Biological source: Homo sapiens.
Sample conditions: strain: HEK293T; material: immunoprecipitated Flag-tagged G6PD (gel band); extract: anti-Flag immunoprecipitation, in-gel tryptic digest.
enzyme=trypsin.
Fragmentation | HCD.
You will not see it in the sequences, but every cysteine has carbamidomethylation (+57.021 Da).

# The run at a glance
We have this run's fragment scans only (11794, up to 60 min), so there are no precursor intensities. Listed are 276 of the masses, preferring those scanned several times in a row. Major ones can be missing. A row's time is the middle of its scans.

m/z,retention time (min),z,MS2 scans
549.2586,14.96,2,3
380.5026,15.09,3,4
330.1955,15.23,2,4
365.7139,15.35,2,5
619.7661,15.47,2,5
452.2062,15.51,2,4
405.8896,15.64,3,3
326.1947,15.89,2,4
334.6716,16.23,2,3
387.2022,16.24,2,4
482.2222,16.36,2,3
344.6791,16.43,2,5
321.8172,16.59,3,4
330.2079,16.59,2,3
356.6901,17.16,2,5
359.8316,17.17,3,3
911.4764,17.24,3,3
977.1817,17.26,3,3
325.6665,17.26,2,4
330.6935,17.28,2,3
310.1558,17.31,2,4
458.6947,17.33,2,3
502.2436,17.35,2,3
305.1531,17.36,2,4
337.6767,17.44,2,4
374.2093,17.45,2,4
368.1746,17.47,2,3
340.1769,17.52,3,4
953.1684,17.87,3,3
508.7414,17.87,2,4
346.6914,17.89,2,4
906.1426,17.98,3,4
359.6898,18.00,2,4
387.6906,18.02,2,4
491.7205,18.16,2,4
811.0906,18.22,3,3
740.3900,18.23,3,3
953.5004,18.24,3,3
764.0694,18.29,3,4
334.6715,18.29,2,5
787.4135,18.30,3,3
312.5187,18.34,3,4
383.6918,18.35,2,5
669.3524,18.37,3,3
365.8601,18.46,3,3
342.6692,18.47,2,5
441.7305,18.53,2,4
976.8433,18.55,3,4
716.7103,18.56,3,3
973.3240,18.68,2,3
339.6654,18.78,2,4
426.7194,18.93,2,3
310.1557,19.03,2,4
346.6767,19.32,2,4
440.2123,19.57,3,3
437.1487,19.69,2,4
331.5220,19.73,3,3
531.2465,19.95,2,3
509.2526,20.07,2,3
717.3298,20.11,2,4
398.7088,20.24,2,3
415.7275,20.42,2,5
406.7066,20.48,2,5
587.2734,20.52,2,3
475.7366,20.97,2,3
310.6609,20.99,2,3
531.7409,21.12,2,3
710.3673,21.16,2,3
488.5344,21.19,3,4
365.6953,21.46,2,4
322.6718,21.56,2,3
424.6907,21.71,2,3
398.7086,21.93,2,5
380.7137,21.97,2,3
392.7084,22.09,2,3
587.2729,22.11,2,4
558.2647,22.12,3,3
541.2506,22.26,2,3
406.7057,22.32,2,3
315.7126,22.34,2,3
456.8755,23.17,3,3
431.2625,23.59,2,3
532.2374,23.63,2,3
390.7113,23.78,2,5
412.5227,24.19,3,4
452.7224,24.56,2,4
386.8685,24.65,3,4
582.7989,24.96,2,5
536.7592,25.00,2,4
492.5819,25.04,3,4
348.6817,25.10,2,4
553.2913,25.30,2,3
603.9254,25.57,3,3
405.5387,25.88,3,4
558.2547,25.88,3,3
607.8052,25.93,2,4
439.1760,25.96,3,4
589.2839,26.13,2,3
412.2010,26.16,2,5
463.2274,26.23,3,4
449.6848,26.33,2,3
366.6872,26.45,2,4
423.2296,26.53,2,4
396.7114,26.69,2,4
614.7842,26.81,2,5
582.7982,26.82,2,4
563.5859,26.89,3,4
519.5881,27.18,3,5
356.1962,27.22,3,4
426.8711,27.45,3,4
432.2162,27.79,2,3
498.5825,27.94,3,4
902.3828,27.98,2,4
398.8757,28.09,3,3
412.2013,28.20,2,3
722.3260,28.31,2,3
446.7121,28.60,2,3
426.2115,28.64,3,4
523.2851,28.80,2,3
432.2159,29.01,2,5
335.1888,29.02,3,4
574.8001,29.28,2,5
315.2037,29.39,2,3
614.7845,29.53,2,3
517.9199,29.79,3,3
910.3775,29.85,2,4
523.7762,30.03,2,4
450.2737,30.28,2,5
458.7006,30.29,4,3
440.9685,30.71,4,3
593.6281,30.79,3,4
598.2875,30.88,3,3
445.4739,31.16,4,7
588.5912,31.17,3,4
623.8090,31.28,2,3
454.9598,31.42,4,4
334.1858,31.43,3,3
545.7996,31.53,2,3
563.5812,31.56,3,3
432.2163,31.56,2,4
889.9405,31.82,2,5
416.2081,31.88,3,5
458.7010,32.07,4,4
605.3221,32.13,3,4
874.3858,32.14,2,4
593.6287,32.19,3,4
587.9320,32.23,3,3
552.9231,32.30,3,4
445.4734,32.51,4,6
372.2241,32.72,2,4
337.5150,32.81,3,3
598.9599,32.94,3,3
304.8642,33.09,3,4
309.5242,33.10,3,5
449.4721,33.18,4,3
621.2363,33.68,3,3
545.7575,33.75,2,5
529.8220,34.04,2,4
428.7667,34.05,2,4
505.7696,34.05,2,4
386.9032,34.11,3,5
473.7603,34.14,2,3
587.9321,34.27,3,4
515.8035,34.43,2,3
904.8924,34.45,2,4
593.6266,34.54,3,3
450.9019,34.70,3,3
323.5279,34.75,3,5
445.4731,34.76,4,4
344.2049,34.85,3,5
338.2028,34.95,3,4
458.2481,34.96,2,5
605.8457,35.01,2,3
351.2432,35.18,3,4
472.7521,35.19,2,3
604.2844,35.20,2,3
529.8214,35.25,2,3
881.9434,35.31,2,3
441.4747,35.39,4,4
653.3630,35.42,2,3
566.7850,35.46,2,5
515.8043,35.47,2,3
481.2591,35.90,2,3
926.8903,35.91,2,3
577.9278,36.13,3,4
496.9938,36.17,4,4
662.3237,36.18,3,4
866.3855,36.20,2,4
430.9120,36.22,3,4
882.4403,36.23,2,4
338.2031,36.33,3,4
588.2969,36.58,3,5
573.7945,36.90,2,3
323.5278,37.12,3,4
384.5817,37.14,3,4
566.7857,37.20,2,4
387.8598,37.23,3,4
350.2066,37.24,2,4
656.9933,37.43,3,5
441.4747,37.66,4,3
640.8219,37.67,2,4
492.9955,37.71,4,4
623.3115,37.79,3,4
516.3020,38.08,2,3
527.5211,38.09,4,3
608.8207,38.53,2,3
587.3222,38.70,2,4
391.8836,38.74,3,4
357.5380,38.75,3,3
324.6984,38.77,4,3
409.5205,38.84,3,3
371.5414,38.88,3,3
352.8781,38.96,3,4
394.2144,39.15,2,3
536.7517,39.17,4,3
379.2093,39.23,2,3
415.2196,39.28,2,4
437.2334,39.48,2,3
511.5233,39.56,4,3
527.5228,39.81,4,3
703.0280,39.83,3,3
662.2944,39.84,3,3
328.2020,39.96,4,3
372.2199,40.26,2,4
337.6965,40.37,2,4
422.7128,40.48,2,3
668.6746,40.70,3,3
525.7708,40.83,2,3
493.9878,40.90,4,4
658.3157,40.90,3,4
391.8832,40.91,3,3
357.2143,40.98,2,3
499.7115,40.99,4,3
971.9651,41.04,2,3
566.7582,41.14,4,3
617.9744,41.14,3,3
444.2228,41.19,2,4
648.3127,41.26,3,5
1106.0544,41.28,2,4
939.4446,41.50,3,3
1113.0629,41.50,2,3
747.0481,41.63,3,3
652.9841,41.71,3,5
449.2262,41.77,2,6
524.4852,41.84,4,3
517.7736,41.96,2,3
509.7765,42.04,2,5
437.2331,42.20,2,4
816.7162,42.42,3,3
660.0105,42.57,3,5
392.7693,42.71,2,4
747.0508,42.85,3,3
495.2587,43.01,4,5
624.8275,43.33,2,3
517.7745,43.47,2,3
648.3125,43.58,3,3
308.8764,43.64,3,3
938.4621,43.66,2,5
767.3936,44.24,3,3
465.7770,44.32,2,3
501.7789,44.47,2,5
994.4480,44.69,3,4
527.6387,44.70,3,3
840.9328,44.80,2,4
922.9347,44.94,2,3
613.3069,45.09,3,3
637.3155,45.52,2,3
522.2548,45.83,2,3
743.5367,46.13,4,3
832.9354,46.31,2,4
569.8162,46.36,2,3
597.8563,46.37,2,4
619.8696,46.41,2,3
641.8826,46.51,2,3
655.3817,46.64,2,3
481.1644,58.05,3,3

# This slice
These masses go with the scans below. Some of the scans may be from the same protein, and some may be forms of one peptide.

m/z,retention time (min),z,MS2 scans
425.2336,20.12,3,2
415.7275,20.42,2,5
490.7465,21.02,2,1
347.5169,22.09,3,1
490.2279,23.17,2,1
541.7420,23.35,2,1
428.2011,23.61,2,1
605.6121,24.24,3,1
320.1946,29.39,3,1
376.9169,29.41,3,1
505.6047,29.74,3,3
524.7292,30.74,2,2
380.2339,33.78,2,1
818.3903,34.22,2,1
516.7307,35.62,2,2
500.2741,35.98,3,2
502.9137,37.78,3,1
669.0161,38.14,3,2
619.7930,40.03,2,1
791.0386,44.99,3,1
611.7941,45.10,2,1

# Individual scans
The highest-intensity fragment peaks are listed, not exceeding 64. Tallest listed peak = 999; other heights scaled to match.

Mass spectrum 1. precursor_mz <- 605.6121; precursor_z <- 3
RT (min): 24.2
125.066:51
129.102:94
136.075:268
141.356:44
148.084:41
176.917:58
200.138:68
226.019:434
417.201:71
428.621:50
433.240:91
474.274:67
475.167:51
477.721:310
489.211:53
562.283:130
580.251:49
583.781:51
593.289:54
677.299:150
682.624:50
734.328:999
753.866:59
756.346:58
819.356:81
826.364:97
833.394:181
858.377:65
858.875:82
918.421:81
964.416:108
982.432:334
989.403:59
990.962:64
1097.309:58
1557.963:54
Potential peptides: {"VGM(+15.99)GQKDSYVGDEAQSK": 0.99}
Peak identities: y7 at 734.328; b9 at 982.432; immonium Y at 136.075; y8 at 833.394; y6 at 677.299; y5 at 562.283; b9-18 at 964.416; a2 at 129.102; y4 at 433.240; y16^2+i at 858.875; b8 at 819.356; y8^2 at 417.201; y16^2 at 858.377; y14^2 at 756.346; b5 at 489.211

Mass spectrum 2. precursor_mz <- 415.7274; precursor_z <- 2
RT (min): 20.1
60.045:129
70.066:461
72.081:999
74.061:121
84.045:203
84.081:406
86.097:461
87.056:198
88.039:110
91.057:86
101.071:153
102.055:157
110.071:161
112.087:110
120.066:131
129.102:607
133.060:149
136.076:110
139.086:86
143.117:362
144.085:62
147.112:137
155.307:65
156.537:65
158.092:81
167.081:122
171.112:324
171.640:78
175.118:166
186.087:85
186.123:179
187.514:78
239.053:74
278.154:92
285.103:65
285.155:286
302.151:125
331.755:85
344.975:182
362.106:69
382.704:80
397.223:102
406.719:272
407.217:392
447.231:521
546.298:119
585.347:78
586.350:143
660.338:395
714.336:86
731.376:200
Potential peptides: {"VANVGTNR": 0.98}
Peak identities: immonium V at 72.081; y4 at 447.231; y6 at 660.338; precursor-17^2 at 407.217; a2 at 143.117; b2 at 171.112; b3 at 285.155; precursor-18^2 at 406.719; y7 at 731.376; immonium N at 87.056; y1 at 175.118; immonium T at 74.061; y5 at 546.298; immonium R-17 at 112.087; int AN at 186.087; y1-17 at 158.092

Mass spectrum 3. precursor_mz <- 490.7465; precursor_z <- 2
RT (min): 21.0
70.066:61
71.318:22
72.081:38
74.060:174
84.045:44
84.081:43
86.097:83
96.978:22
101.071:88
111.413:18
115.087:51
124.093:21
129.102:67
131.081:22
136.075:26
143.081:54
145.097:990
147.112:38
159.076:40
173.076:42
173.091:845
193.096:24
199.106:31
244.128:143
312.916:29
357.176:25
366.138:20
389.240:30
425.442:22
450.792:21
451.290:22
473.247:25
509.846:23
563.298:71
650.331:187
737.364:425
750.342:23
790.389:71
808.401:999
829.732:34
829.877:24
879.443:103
Potential peptides: {"TAASSSSLEK": 0.99}
Peak identities: y8 at 808.401; a2 at 145.097; b2 at 173.091; y7 at 737.364; y6 at 650.331; a1 at 74.060; b3 at 244.128; y9 at 879.443; immonium L/I at 86.097; y8-18 at 790.389; y5 at 563.298; y1-18 at 129.102; int AA at 143.081; int AA-28 at 115.087; immonium E-18 at 84.045; immonium K-17 at 84.081; int AS at 159.076; y1 at 147.112; y3 at 389.240; int AS-28 at 131.081

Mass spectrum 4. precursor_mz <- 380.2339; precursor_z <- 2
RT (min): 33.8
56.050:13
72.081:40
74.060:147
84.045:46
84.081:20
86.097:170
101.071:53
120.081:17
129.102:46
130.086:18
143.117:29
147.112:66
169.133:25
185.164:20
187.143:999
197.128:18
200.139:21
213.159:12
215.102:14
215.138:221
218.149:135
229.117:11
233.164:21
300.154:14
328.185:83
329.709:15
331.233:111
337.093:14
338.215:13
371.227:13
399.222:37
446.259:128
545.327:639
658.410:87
Potential peptides: {"TLVDIAK": 0.99}
Peak identities: a2 at 187.143; y5 at 545.327; b2 at 215.138; immonium L/I at 86.097; a1 at 74.060; y2 at 218.149; y4 at 446.259; y3 at 331.233; y6 at 658.410; int LVD at 328.185; y1 at 147.112; y1-18 at 129.102; immonium V at 72.081; int VDIA at 399.222; y2-18 at 200.139; immonium K-17 at 84.081; int LV-28 at 185.164; b2-18 at 197.128; y1-17 at 130.086; y6^2 at 329.709; int VD at 215.102; int DIA at 300.154; precursor-18^2 at 371.227; int LV at 213.159; int DI at 229.117

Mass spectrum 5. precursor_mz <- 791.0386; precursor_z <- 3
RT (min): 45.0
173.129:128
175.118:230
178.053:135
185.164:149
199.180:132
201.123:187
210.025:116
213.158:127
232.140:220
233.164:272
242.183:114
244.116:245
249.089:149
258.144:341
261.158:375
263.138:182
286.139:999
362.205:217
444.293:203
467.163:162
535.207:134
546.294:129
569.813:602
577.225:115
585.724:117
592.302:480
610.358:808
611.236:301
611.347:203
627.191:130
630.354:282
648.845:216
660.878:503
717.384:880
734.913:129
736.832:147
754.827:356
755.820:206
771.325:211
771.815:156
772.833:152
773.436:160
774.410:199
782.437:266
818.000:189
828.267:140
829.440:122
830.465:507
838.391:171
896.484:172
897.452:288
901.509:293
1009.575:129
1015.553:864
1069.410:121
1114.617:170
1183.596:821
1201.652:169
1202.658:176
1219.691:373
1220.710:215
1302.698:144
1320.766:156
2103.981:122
Potential peptides: {"TM(+15.99)M(+15.99)ACGGSIQTSVNALSADVLGR": 0.99}
Peak identities: int ADV at 286.139; y7 at 717.384; y10 at 1015.553; y8 at 830.465; int GSI at 258.144; y9 at 901.509; y6 at 630.354; y1 at 175.118; y2 at 232.140; y4 at 444.293; y12+i at 1202.658; y11 at 1114.617; y12 at 1201.652; b4 at 467.163; b2 at 249.089; y13 at 1302.698; b8 at 828.267; b5 at 627.191; b10 at 1069.410

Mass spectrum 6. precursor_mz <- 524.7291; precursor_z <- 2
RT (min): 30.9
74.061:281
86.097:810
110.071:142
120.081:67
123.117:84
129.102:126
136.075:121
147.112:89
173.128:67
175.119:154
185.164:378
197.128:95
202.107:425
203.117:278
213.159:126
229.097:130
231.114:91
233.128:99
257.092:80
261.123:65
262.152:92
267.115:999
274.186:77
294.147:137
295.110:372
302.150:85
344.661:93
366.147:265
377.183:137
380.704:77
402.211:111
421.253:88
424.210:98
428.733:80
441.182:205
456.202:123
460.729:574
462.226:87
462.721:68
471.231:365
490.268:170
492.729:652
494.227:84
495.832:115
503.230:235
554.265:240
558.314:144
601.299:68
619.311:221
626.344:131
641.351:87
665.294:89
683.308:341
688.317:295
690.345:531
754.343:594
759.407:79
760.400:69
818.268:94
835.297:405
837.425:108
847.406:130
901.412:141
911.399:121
Potential peptides: {"M(+15.99)FAEIM(+31.99)MK": 0.45, "M(+15.99)FAEIMM(+31.99)K": 0.45}
Too few site-determining ions to place the modification firmly.
Peak identities, assuming the first: a2 at 267.115; immonium L/I at 86.097; precursor-64^2 at 492.729; y6 at 754.343; b2 at 295.110; y5 at 683.308; b3 at 366.147; y4 at 554.265; y3 at 441.182; y7 at 901.412; y1-18 at 129.102; b2-64 at 231.114; y5-18 at 665.294; y1 at 147.112; b3-64 at 302.150; immonium F at 120.081; y2-17 at 261.123

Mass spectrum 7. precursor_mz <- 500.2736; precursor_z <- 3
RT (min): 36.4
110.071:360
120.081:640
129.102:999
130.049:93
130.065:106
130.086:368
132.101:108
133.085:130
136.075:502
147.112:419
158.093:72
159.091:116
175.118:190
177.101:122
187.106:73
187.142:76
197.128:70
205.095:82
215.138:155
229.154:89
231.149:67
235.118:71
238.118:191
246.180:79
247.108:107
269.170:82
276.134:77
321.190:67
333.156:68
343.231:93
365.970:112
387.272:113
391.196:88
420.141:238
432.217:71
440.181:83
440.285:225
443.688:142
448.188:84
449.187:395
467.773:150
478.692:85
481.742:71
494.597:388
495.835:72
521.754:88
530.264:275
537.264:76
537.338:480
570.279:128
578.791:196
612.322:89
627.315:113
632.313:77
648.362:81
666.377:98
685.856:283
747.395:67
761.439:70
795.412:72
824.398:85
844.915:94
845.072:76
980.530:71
Potential peptides: {"KFDKWQEPPPVK": 0.99}
Peak identities: y1-18 at 129.102; immonium F at 120.081; y5 at 537.338; y1 at 147.112; precursor-17^3 at 494.597; y1-17 at 130.086; y11^2 at 685.856; b8^2 at 530.264; y4 at 440.285; b9^2 at 578.791; b9-17^2 at 570.279; immonium W at 159.091; b10^2 at 627.315; y6 at 666.377; y3 at 343.231; y10^2 at 612.322; y2-17 at 229.154; b8-17^2 at 521.754; b3 at 391.196; y5^2 at 269.170; y2 at 246.180; b7^2 at 481.742; int PV at 197.128

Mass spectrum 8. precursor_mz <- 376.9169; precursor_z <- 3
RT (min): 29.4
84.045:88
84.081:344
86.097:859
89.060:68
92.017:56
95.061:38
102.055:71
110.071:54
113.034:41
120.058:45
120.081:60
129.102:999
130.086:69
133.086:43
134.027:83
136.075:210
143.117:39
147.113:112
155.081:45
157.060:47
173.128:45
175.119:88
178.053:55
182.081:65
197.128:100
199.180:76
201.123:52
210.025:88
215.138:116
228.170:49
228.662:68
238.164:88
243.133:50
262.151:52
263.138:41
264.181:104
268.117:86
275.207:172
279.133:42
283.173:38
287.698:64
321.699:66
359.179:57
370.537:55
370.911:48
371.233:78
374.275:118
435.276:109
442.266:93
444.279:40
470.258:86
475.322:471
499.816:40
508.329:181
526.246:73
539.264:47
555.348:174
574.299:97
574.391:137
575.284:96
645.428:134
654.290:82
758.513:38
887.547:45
Potential peptides: {"IKEIAVTVKK": 0.99}
Peak identities: y1-18 at 129.102; immonium L/I at 86.097; y4 at 475.322; immonium K-17 at 84.081; y9^2 at 508.329; b5 at 555.348; y2 at 275.207; y5 at 574.391; y6 at 645.428; y3 at 374.275; int EI-28 at 215.138; y1 at 147.113; y8-18^2 at 435.276; int KEIA at 442.266; immonium E-18 at 84.045; y4^2 at 238.164; immonium E at 102.055; y1-17 at 130.086; y5^2 at 287.698; int VT at 201.123; int EI at 243.133; int VK at 228.170; precursor-18^3 at 370.911; y8 at 887.547; int VT-28 at 173.128; y8^2 at 444.279; y9-17^2 at 499.816; y7 at 758.513

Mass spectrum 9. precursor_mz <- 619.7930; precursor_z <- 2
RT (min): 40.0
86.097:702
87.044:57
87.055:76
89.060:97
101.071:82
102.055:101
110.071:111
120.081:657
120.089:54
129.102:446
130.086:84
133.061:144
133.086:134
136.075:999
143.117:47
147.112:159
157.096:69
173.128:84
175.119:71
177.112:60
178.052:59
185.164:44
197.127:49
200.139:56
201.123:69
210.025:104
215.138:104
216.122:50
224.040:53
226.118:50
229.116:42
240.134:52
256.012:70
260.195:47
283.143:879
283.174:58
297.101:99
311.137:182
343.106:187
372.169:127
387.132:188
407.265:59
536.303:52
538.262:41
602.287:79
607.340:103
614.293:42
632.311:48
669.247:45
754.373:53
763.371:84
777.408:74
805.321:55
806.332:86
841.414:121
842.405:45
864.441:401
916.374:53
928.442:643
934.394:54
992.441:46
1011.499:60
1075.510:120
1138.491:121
Potential peptides: {"YFSSM(+15.99)AEFLK": 0.99}
Peak identities: immonium Y at 136.075; a2 at 283.143; immonium L/I at 86.097; immonium F at 120.081; y8 at 928.442; y1-18 at 129.102; y8-64 at 864.441; b2 at 311.137; y1 at 147.112; y7 at 841.414; y9 at 1075.510; y5 at 607.340; immonium E at 102.055; y1-17 at 130.086; y7-64 at 777.408; y3 at 407.265; y6 at 754.373; y4 at 536.303; y2 at 260.195; y9^2 at 538.262

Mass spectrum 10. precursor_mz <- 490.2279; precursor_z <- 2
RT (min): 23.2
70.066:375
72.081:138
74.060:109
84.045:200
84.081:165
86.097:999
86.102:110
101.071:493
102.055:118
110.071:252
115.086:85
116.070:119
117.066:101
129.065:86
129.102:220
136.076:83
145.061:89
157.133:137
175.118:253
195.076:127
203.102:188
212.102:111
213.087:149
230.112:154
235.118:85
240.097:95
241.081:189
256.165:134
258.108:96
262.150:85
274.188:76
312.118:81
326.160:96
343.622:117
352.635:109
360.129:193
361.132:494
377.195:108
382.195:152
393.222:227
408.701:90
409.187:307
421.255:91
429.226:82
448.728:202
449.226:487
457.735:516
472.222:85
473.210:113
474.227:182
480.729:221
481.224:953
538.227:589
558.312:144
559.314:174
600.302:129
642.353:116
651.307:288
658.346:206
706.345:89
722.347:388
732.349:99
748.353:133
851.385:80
Potential peptides: {"QEALEM(+15.99)SR": 0.99}
Peak identities: immonium L/I at 86.097; precursor-18^2 at 481.224; y4 at 538.227; a1 at 101.071; y6 at 722.347; y3 at 409.187; y5 at 651.307; y1 at 175.118; y6-64 at 658.346; immonium E-18 at 84.045; b2-17 at 241.081; y4-64 at 474.227; a2 at 230.112; immonium E at 102.055; b2 at 258.108; y5^2 at 326.160; b2-18 at 240.097; y2 at 262.150; b3-17 at 312.118; y7 at 851.385

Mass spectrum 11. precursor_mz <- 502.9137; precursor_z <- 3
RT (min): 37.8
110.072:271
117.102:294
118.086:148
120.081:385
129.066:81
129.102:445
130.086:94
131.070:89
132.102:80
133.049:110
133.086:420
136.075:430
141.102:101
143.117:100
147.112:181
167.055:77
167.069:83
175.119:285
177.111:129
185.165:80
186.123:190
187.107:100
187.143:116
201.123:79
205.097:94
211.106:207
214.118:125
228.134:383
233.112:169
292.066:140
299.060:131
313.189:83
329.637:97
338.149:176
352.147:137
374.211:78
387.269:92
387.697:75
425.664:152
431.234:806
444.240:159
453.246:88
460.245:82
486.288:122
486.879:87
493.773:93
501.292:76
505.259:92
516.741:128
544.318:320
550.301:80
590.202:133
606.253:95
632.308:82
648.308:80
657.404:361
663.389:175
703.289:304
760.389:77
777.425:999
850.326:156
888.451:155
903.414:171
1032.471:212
Potential peptides: {"M(+15.99)PACNIM(+15.99)LLGAQR": 0.99}
Peak identities: y4 at 431.234; y6 at 657.404; y5 at 544.318; b6 at 703.289; y1 at 175.119; b7 at 850.326; b5 at 590.202; y3 at 374.211

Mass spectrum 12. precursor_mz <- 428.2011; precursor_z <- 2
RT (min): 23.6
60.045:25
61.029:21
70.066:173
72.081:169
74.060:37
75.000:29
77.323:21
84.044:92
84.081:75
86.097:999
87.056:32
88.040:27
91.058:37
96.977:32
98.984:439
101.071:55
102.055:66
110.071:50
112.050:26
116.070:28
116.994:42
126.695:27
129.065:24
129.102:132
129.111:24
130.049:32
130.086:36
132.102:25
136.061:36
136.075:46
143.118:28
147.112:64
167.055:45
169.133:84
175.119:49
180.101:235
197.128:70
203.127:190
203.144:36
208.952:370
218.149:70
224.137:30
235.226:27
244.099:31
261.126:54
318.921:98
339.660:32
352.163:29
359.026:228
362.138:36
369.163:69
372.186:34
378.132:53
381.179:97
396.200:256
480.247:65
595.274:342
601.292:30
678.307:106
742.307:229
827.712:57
Potential peptides: {"LM(+15.99)DVM(+31.99)AK": 0.90}
Peak identities: immonium L/I at 86.097; y5 at 595.274; precursor-64^2 at 396.200; y6 at 742.307; immonium V at 72.081; y1-18 at 129.102; y6-64 at 678.307; y3 at 381.179; immonium K-17 at 84.081; b2-64 at 197.128; y2 at 218.149; y4 at 480.247; y1 at 147.112; b2 at 261.126; int DVM(+31.99) at 378.132; y1-17 at 130.086; int M(+15.99)DV at 362.138; immonium D at 88.040

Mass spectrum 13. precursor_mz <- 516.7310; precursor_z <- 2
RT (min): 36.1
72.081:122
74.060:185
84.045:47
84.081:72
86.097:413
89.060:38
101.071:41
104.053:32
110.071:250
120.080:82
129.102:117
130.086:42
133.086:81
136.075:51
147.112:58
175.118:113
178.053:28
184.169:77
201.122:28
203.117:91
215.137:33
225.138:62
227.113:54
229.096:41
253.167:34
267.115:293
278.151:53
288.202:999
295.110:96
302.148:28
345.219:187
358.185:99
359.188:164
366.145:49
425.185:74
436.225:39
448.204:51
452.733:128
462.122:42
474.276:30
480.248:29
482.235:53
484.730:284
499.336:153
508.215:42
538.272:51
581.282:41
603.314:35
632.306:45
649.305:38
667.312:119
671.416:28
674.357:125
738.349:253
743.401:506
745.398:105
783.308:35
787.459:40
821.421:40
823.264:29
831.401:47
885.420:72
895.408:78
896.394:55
Potential peptides: {"M(+15.99)FAEIM(+15.99)MK": 0.95}
Peak identities: immonium L/I at 86.097; a2 at 267.115; precursor-64^2 at 484.730; y6 at 738.349; y5 at 667.312; y1-18 at 129.102; b2 at 295.110; immonium F at 120.080; y3 at 425.185; immonium K-17 at 84.081; y7 at 885.420; y1 at 147.112; y2 at 278.151; y4 at 538.272; b3 at 366.145; immonium E-18 at 84.045; precursor-17^2 at 508.215; y1-17 at 130.086; y7-64 at 821.421; y5-18 at 649.305; y5-64 at 603.314; immonium M at 104.053; b3-64 at 302.148

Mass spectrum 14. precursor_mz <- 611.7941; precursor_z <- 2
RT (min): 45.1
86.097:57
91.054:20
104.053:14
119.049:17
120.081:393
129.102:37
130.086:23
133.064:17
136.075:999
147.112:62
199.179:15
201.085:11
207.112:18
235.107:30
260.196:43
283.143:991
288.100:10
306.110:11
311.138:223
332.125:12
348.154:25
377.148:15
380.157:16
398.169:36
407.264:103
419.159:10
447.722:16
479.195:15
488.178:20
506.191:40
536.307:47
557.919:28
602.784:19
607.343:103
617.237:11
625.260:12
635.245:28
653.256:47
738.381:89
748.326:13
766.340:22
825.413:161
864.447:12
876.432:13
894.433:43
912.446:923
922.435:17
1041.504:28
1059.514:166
Relative to scan 9, this peptide measures about 16.00 Da lighter. The peaks in common include that scan's b2, y1, y2, y3, y4 and y5. Shifted by that mass: that scan's y6 to 738.381, y7 to 825.413, y8 to 912.446, y9 to 1059.514.
Potential peptides: {"YFSSMAEFLK": 0.99}
Peak identities: immonium Y at 136.075; a2 at 283.143; y8 at 912.446; immonium F at 120.081; b2 at 311.138; y9 at 1059.514; y7 at 825.413; y5 at 607.343; y3 at 407.264; y6 at 738.381; y1 at 147.112; immonium L/I at 86.097; y4 at 536.307; y8-18 at 894.433; y2 at 260.196; y1-18 at 129.102; b3 at 398.169; int FS at 235.107; y9-18 at 1041.504; int AEF at 348.154; y1-17 at 130.086; precursor-18^2 at 602.784; int FS-28 at 207.112; y8-18^2 at 447.722; b3-18 at 380.157; int SSMA at 377.148; int MAEF at 479.195; immonium M at 104.053; int MAE at 332.125; int AE at 201.085; int SSM at 306.110; int SSM-18 at 288.100; int SMAE at 419.159

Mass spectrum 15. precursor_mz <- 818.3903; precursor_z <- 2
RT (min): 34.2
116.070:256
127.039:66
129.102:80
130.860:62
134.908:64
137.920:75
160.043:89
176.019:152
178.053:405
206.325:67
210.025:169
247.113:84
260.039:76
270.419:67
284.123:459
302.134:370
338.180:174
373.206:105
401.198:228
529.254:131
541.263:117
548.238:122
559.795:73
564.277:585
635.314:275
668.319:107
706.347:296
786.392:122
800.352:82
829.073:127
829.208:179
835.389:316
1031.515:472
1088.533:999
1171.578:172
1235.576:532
Potential peptides: {"ASE(+14.02)VM(+15.99)GPVEAAPEYR": 0.85}
Peak identities: y10 at 1088.533; y4 at 564.277; y11 at 1235.576; y9 at 1031.515; b3-18 at 284.123; b3 at 302.134; y7 at 835.389; y6 at 706.347; y5 at 635.314; b4 at 401.198; y2 at 338.180; y11-64 at 1171.578; b5 at 548.238; b6-64 at 541.263; a4 at 373.206; int VM(+15.99) at 247.113

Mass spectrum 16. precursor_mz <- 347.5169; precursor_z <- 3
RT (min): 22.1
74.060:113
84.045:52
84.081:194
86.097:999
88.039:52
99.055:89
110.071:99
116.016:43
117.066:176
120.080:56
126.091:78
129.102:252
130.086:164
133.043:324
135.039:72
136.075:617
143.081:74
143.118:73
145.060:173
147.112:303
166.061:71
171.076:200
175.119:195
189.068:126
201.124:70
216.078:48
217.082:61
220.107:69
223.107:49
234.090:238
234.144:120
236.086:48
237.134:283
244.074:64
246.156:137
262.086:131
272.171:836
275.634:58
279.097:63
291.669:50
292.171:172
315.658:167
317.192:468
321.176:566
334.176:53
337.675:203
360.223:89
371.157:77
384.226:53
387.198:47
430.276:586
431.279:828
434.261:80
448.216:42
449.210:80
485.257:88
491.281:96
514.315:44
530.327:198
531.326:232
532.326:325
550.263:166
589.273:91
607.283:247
Potential peptides: {"VHPDTGISSK": 0.99}
Peak identities: immonium L/I at 86.097; y3 at 321.176; y1 at 147.112; b2 at 237.134; y1-18 at 129.102; b6 at 607.283; immonium K-17 at 84.081; b5 at 550.263; y1-17 at 130.086; y2 at 234.144; y1^2 at 74.060; immonium H at 110.071; y5 at 491.281; b6-18 at 589.273; y4 at 434.261; b4 at 449.210; int PDTG at 371.157; b5^2 at 275.634; immonium D at 88.039

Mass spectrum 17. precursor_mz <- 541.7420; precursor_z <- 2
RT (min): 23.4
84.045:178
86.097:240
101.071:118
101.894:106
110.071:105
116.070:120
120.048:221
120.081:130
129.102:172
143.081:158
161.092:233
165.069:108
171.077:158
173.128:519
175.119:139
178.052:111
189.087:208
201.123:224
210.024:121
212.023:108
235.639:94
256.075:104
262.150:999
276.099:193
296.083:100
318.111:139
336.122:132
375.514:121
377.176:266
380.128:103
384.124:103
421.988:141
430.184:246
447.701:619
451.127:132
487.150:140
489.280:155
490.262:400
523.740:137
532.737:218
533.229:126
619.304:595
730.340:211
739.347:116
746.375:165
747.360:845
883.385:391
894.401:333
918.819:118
Potential peptides: none found

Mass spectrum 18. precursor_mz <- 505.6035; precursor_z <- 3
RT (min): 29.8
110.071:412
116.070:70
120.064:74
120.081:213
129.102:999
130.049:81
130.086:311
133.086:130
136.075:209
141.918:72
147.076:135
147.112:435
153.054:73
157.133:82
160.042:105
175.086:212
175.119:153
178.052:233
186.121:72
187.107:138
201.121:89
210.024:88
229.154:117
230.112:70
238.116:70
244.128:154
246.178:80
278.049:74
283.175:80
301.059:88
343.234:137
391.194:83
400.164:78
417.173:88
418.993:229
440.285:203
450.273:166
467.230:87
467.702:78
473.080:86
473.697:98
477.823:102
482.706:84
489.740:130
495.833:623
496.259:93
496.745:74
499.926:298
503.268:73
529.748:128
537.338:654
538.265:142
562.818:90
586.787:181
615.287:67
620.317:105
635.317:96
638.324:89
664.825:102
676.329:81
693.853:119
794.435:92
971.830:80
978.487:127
Relative to scan 7, this peptide measures about 15.99 Da heavier. Recurring here: that scan's b3, y1, y2, y3, y4 and y5. Moved by the same mass, divided by the ion's charge: that scan's b7^2 to 489.740, b8^2 to 538.265, b9^2 to 586.787, b10^2 to 635.317, y10^2 to 620.317.
Potential peptides: {"KFDKW(+15.99)QEPPPVK": 0.75}
Peak identities: y1-18 at 129.102; y5 at 537.338; y1 at 147.112; y1-17 at 130.086; precursor-17^3 at 499.926; immonium F at 120.081; y4 at 440.285; b9^2 at 586.787; b8^2 at 538.265; y3 at 343.234; b7^2 at 489.740; b8-17^2 at 529.748; b7 at 978.487; y11^2 at 693.853; y2-17 at 229.154; y10^2 at 620.317; b10^2 at 635.317; y7 at 794.435; y9^2 at 562.818; b3 at 391.194; b11-17^2 at 676.329; y2 at 246.178

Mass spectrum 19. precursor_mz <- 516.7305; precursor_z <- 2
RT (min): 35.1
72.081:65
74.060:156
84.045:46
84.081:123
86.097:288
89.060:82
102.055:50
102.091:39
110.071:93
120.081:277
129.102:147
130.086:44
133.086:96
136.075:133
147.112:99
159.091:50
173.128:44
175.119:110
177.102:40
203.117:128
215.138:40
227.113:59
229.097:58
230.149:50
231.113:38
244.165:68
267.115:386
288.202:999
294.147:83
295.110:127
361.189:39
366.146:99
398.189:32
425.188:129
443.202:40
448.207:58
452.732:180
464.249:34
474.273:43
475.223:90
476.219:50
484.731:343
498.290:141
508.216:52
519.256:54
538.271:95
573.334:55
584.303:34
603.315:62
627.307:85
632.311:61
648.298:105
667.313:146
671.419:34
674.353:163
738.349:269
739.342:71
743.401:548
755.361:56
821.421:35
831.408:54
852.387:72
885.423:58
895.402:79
Same precursor as scan 13. A modification may sit on another residue here, which would move the fragments between the two sites. Shared peaks include scan 13's b2, b3, y1, y3, y4, y5, y6 and y7.
Potential peptides: {"M(+15.99)FAEIMM(+15.99)K": 0.95}
Peak identities: a2 at 267.115; precursor-64^2 at 484.731; immonium L/I at 86.097; immonium F at 120.081; y6 at 738.349; y6-64 at 674.353; y1-18 at 129.102; y5 at 667.313; y3 at 425.188; b2 at 295.110; immonium K-17 at 84.081; y1 at 147.112; b3 at 366.146; y4 at 538.271; y2 at 294.147; y5-64 at 603.315; y7 at 885.423; precursor-17^2 at 508.216; y2-64 at 230.149; immonium E at 102.055; immonium E-18 at 84.045; y1-17 at 130.086; y4-64 at 474.273; y3-64 at 361.189; b2-64 at 231.113; y7-64 at 821.421

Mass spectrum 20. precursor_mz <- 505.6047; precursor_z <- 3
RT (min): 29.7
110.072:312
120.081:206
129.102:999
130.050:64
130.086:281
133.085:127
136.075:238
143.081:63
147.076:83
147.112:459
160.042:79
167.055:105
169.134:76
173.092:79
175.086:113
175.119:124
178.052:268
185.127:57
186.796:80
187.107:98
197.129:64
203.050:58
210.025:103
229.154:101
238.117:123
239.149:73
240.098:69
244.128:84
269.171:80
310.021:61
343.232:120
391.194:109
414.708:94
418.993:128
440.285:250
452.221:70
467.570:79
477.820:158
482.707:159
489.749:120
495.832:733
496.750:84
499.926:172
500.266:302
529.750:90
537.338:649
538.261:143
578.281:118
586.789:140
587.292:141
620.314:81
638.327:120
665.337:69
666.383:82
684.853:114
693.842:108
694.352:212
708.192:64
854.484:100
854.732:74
Relative to scan 7, the neutral mass is about 15.99 Da heavier. Recurring here: that scan's b3, y1, y3, y4, y5, y5^2 and y6. Shifted by that mass, divided by the ion's charge: that scan's b8^2 to 538.261, b9^2 to 586.789, y10^2 to 620.314.
Potential peptides: {"KFDKW(+15.99)QEPPPVK": 0.70}
Peak identities: y1-18 at 129.102; y5 at 537.338; y1 at 147.112; y1-17 at 130.086; y4 at 440.285; immonium F at 120.081; precursor-17^3 at 499.926; b8^2 at 538.261; b9^2+i at 587.292; b9^2 at 586.789; y3 at 343.232; y8-18^2 at 489.749; b9-17^2 at 578.281; b11^2 at 684.853; b3 at 391.194; y2-17 at 229.154; b8-17^2 at 529.750; y6 at 666.383; y10^2 at 620.314; y5^2 at 269.171

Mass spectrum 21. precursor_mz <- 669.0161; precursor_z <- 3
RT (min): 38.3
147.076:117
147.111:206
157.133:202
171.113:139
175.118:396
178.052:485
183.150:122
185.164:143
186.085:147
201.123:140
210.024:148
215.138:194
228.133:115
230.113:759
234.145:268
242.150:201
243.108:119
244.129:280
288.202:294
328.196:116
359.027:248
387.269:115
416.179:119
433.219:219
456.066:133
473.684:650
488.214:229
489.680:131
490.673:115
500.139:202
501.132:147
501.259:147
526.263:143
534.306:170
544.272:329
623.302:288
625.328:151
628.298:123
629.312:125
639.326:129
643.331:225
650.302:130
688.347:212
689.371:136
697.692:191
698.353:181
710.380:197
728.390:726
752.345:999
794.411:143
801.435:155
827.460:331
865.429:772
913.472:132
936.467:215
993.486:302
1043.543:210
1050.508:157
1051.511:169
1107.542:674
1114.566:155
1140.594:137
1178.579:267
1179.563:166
Potential peptides: {"AIKNDSVVAGGGAIEM(+15.99)ELSK": 0.99}
Peak identities: y6 at 752.345; y7 at 865.429; b7 at 728.390; y11 at 1107.542; b8 at 827.460; y9 at 993.486; y5 at 623.302; y2 at 234.145; y12 at 1178.579; y7^2 at 433.219; y8 at 936.467; y6-64 at 688.347; y1 at 147.111; a2 at 157.133; int GAI at 242.150; b7-18 at 710.380; y10+i at 1051.511; y10 at 1050.508; y7-64 at 801.435; y12-64 at 1114.566; int AGG at 186.085; b13 at 1140.594; y13^2 at 639.326; int NDSV at 416.179; int AGGG at 243.108; int VAG at 228.133

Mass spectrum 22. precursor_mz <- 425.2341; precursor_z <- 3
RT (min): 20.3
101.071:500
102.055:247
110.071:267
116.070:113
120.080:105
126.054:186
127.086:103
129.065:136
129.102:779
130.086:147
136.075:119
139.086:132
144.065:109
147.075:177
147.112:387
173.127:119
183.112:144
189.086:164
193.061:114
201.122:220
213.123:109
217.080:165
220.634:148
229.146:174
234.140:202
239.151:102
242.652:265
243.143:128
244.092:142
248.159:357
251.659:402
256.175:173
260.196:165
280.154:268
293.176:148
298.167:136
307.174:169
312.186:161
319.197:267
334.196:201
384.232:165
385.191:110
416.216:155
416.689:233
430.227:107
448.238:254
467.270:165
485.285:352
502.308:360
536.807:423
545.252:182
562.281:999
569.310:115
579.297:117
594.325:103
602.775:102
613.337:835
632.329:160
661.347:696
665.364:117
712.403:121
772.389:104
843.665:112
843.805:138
Potential peptides: {"VRQTQVNEATK": 0.99}
Peak identities: y5 at 562.281; b5 at 613.337; y1-18 at 129.102; y6 at 661.347; immonium Q at 101.071; y1 at 147.112; y2 at 248.159; b4 at 485.285; y3 at 319.197; y4 at 448.238; immonium E at 102.055; b4-18^2 at 234.140; y5-17 at 545.252; b2 at 256.175; b5^2 at 307.174; b4-18 at 467.270; b3 at 384.232; y1-17 at 130.086; int NE at 244.092; b5-18^2 at 298.167; b4^2 at 243.143; b6 at 712.403; y10-17^2 at 579.297; y2-17^2 at 116.070; y4-18 at 430.227; b2-17^2 at 120.080; y7-17 at 772.389; b2-17 at 239.151

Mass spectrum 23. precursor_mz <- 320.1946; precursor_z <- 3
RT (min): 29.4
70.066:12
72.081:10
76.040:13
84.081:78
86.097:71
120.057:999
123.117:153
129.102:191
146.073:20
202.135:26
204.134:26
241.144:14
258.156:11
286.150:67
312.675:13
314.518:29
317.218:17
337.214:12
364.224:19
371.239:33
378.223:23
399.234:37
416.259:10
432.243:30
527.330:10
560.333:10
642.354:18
Potential peptides: {"TRLGVDIGK": 0.90}
Peak identities: y1-18 at 129.102; immonium K-17 at 84.081; immonium L/I at 86.097; b3 at 371.239; y4 at 432.243; precursor-17^3 at 314.518; y2 at 204.134; b7^2 at 378.223; b6 at 642.354; y3 at 317.218; b6-18^2 at 312.675; b2 at 258.156; immonium V at 72.081; b5 at 527.330

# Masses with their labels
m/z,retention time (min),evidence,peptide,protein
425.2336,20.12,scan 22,VRQTQVNEATK,PRPF31
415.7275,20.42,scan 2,VANVGTNR,TAB1
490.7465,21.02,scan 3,TAASSSSLEK,ACTG1 (or a close relative)
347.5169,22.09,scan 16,VHPDTGISSK,H2BC11 (or a close relative)
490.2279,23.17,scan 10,QEALEM(+15.99)SR,CLPB
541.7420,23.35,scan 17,not assigned,-
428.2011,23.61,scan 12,LM(+15.99)DVM(+31.99)AK,SF3A3
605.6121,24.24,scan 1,VGM(+15.99)GQKDSYVGDEAQSK,ACTG1 (or a close relative)
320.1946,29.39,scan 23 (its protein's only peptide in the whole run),TRLGVDIGK,SLC25A31 (rests on one peptide)
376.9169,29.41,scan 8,IKEIAVTVKK,CCT7
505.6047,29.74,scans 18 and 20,KFDKW(+15.99)QEPPPVK (uncertain),"PRPF31, if the peptide is right"
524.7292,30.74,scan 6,M(+15.99)FAEIM(+31.99)MK (site uncertain),PRPF31
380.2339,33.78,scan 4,TLVDIAK,CCT7 (or a close relative)
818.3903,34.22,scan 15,ASE(+14.02)VM(+15.99)GPVEAAPEYR,PRPF31
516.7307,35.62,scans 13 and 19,M(+15.99)FAEIMM(+15.99)K,PRPF31
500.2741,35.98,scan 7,KFDKWQEPPPVK,PRPF31
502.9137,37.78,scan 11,M(+15.99)PACNIM(+15.99)LLGAQR,PRPF31
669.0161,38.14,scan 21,AIKNDSVVAGGGAIEM(+15.99)ELSK,CCT7
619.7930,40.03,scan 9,YFSSM(+15.99)AEFLK,PRPF31
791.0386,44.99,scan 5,TM(+15.99)M(+15.99)ACGGSIQTSVNALSADVLGR,CCT7
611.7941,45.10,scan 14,YFSSMAEFLK,PRPF31

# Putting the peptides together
- Scans 1 and 3: 2 peptides of Actin, cytoplasmic 2 (ACTG1, P63261). These scans cover residues 45-61 and 229-238 of its 375 residues. Each could also come from a close relative.
- Scans 4, 5, 8 and 21: 4 peptides of T-complex protein 1 subunit eta (CCT7, Q99832). These scans cover residues 78-84, 136-145, 322-344 and 399-418 of its 543 residues. 1 of the peptides could also come from a close relative.
- Scans 6, 7, 9, 11, 13, 14, 15, 19 and 22: 6 peptides of U4/U6 small nuclear ribonucleoprotein Prp31 (PRPF31, Q8WWY3). These scans cover residues 59-66, 77-91, 244-256, 327-338, 407-417 and 479-488 of its 499 residues. Scans 18 and 20 may belong here too.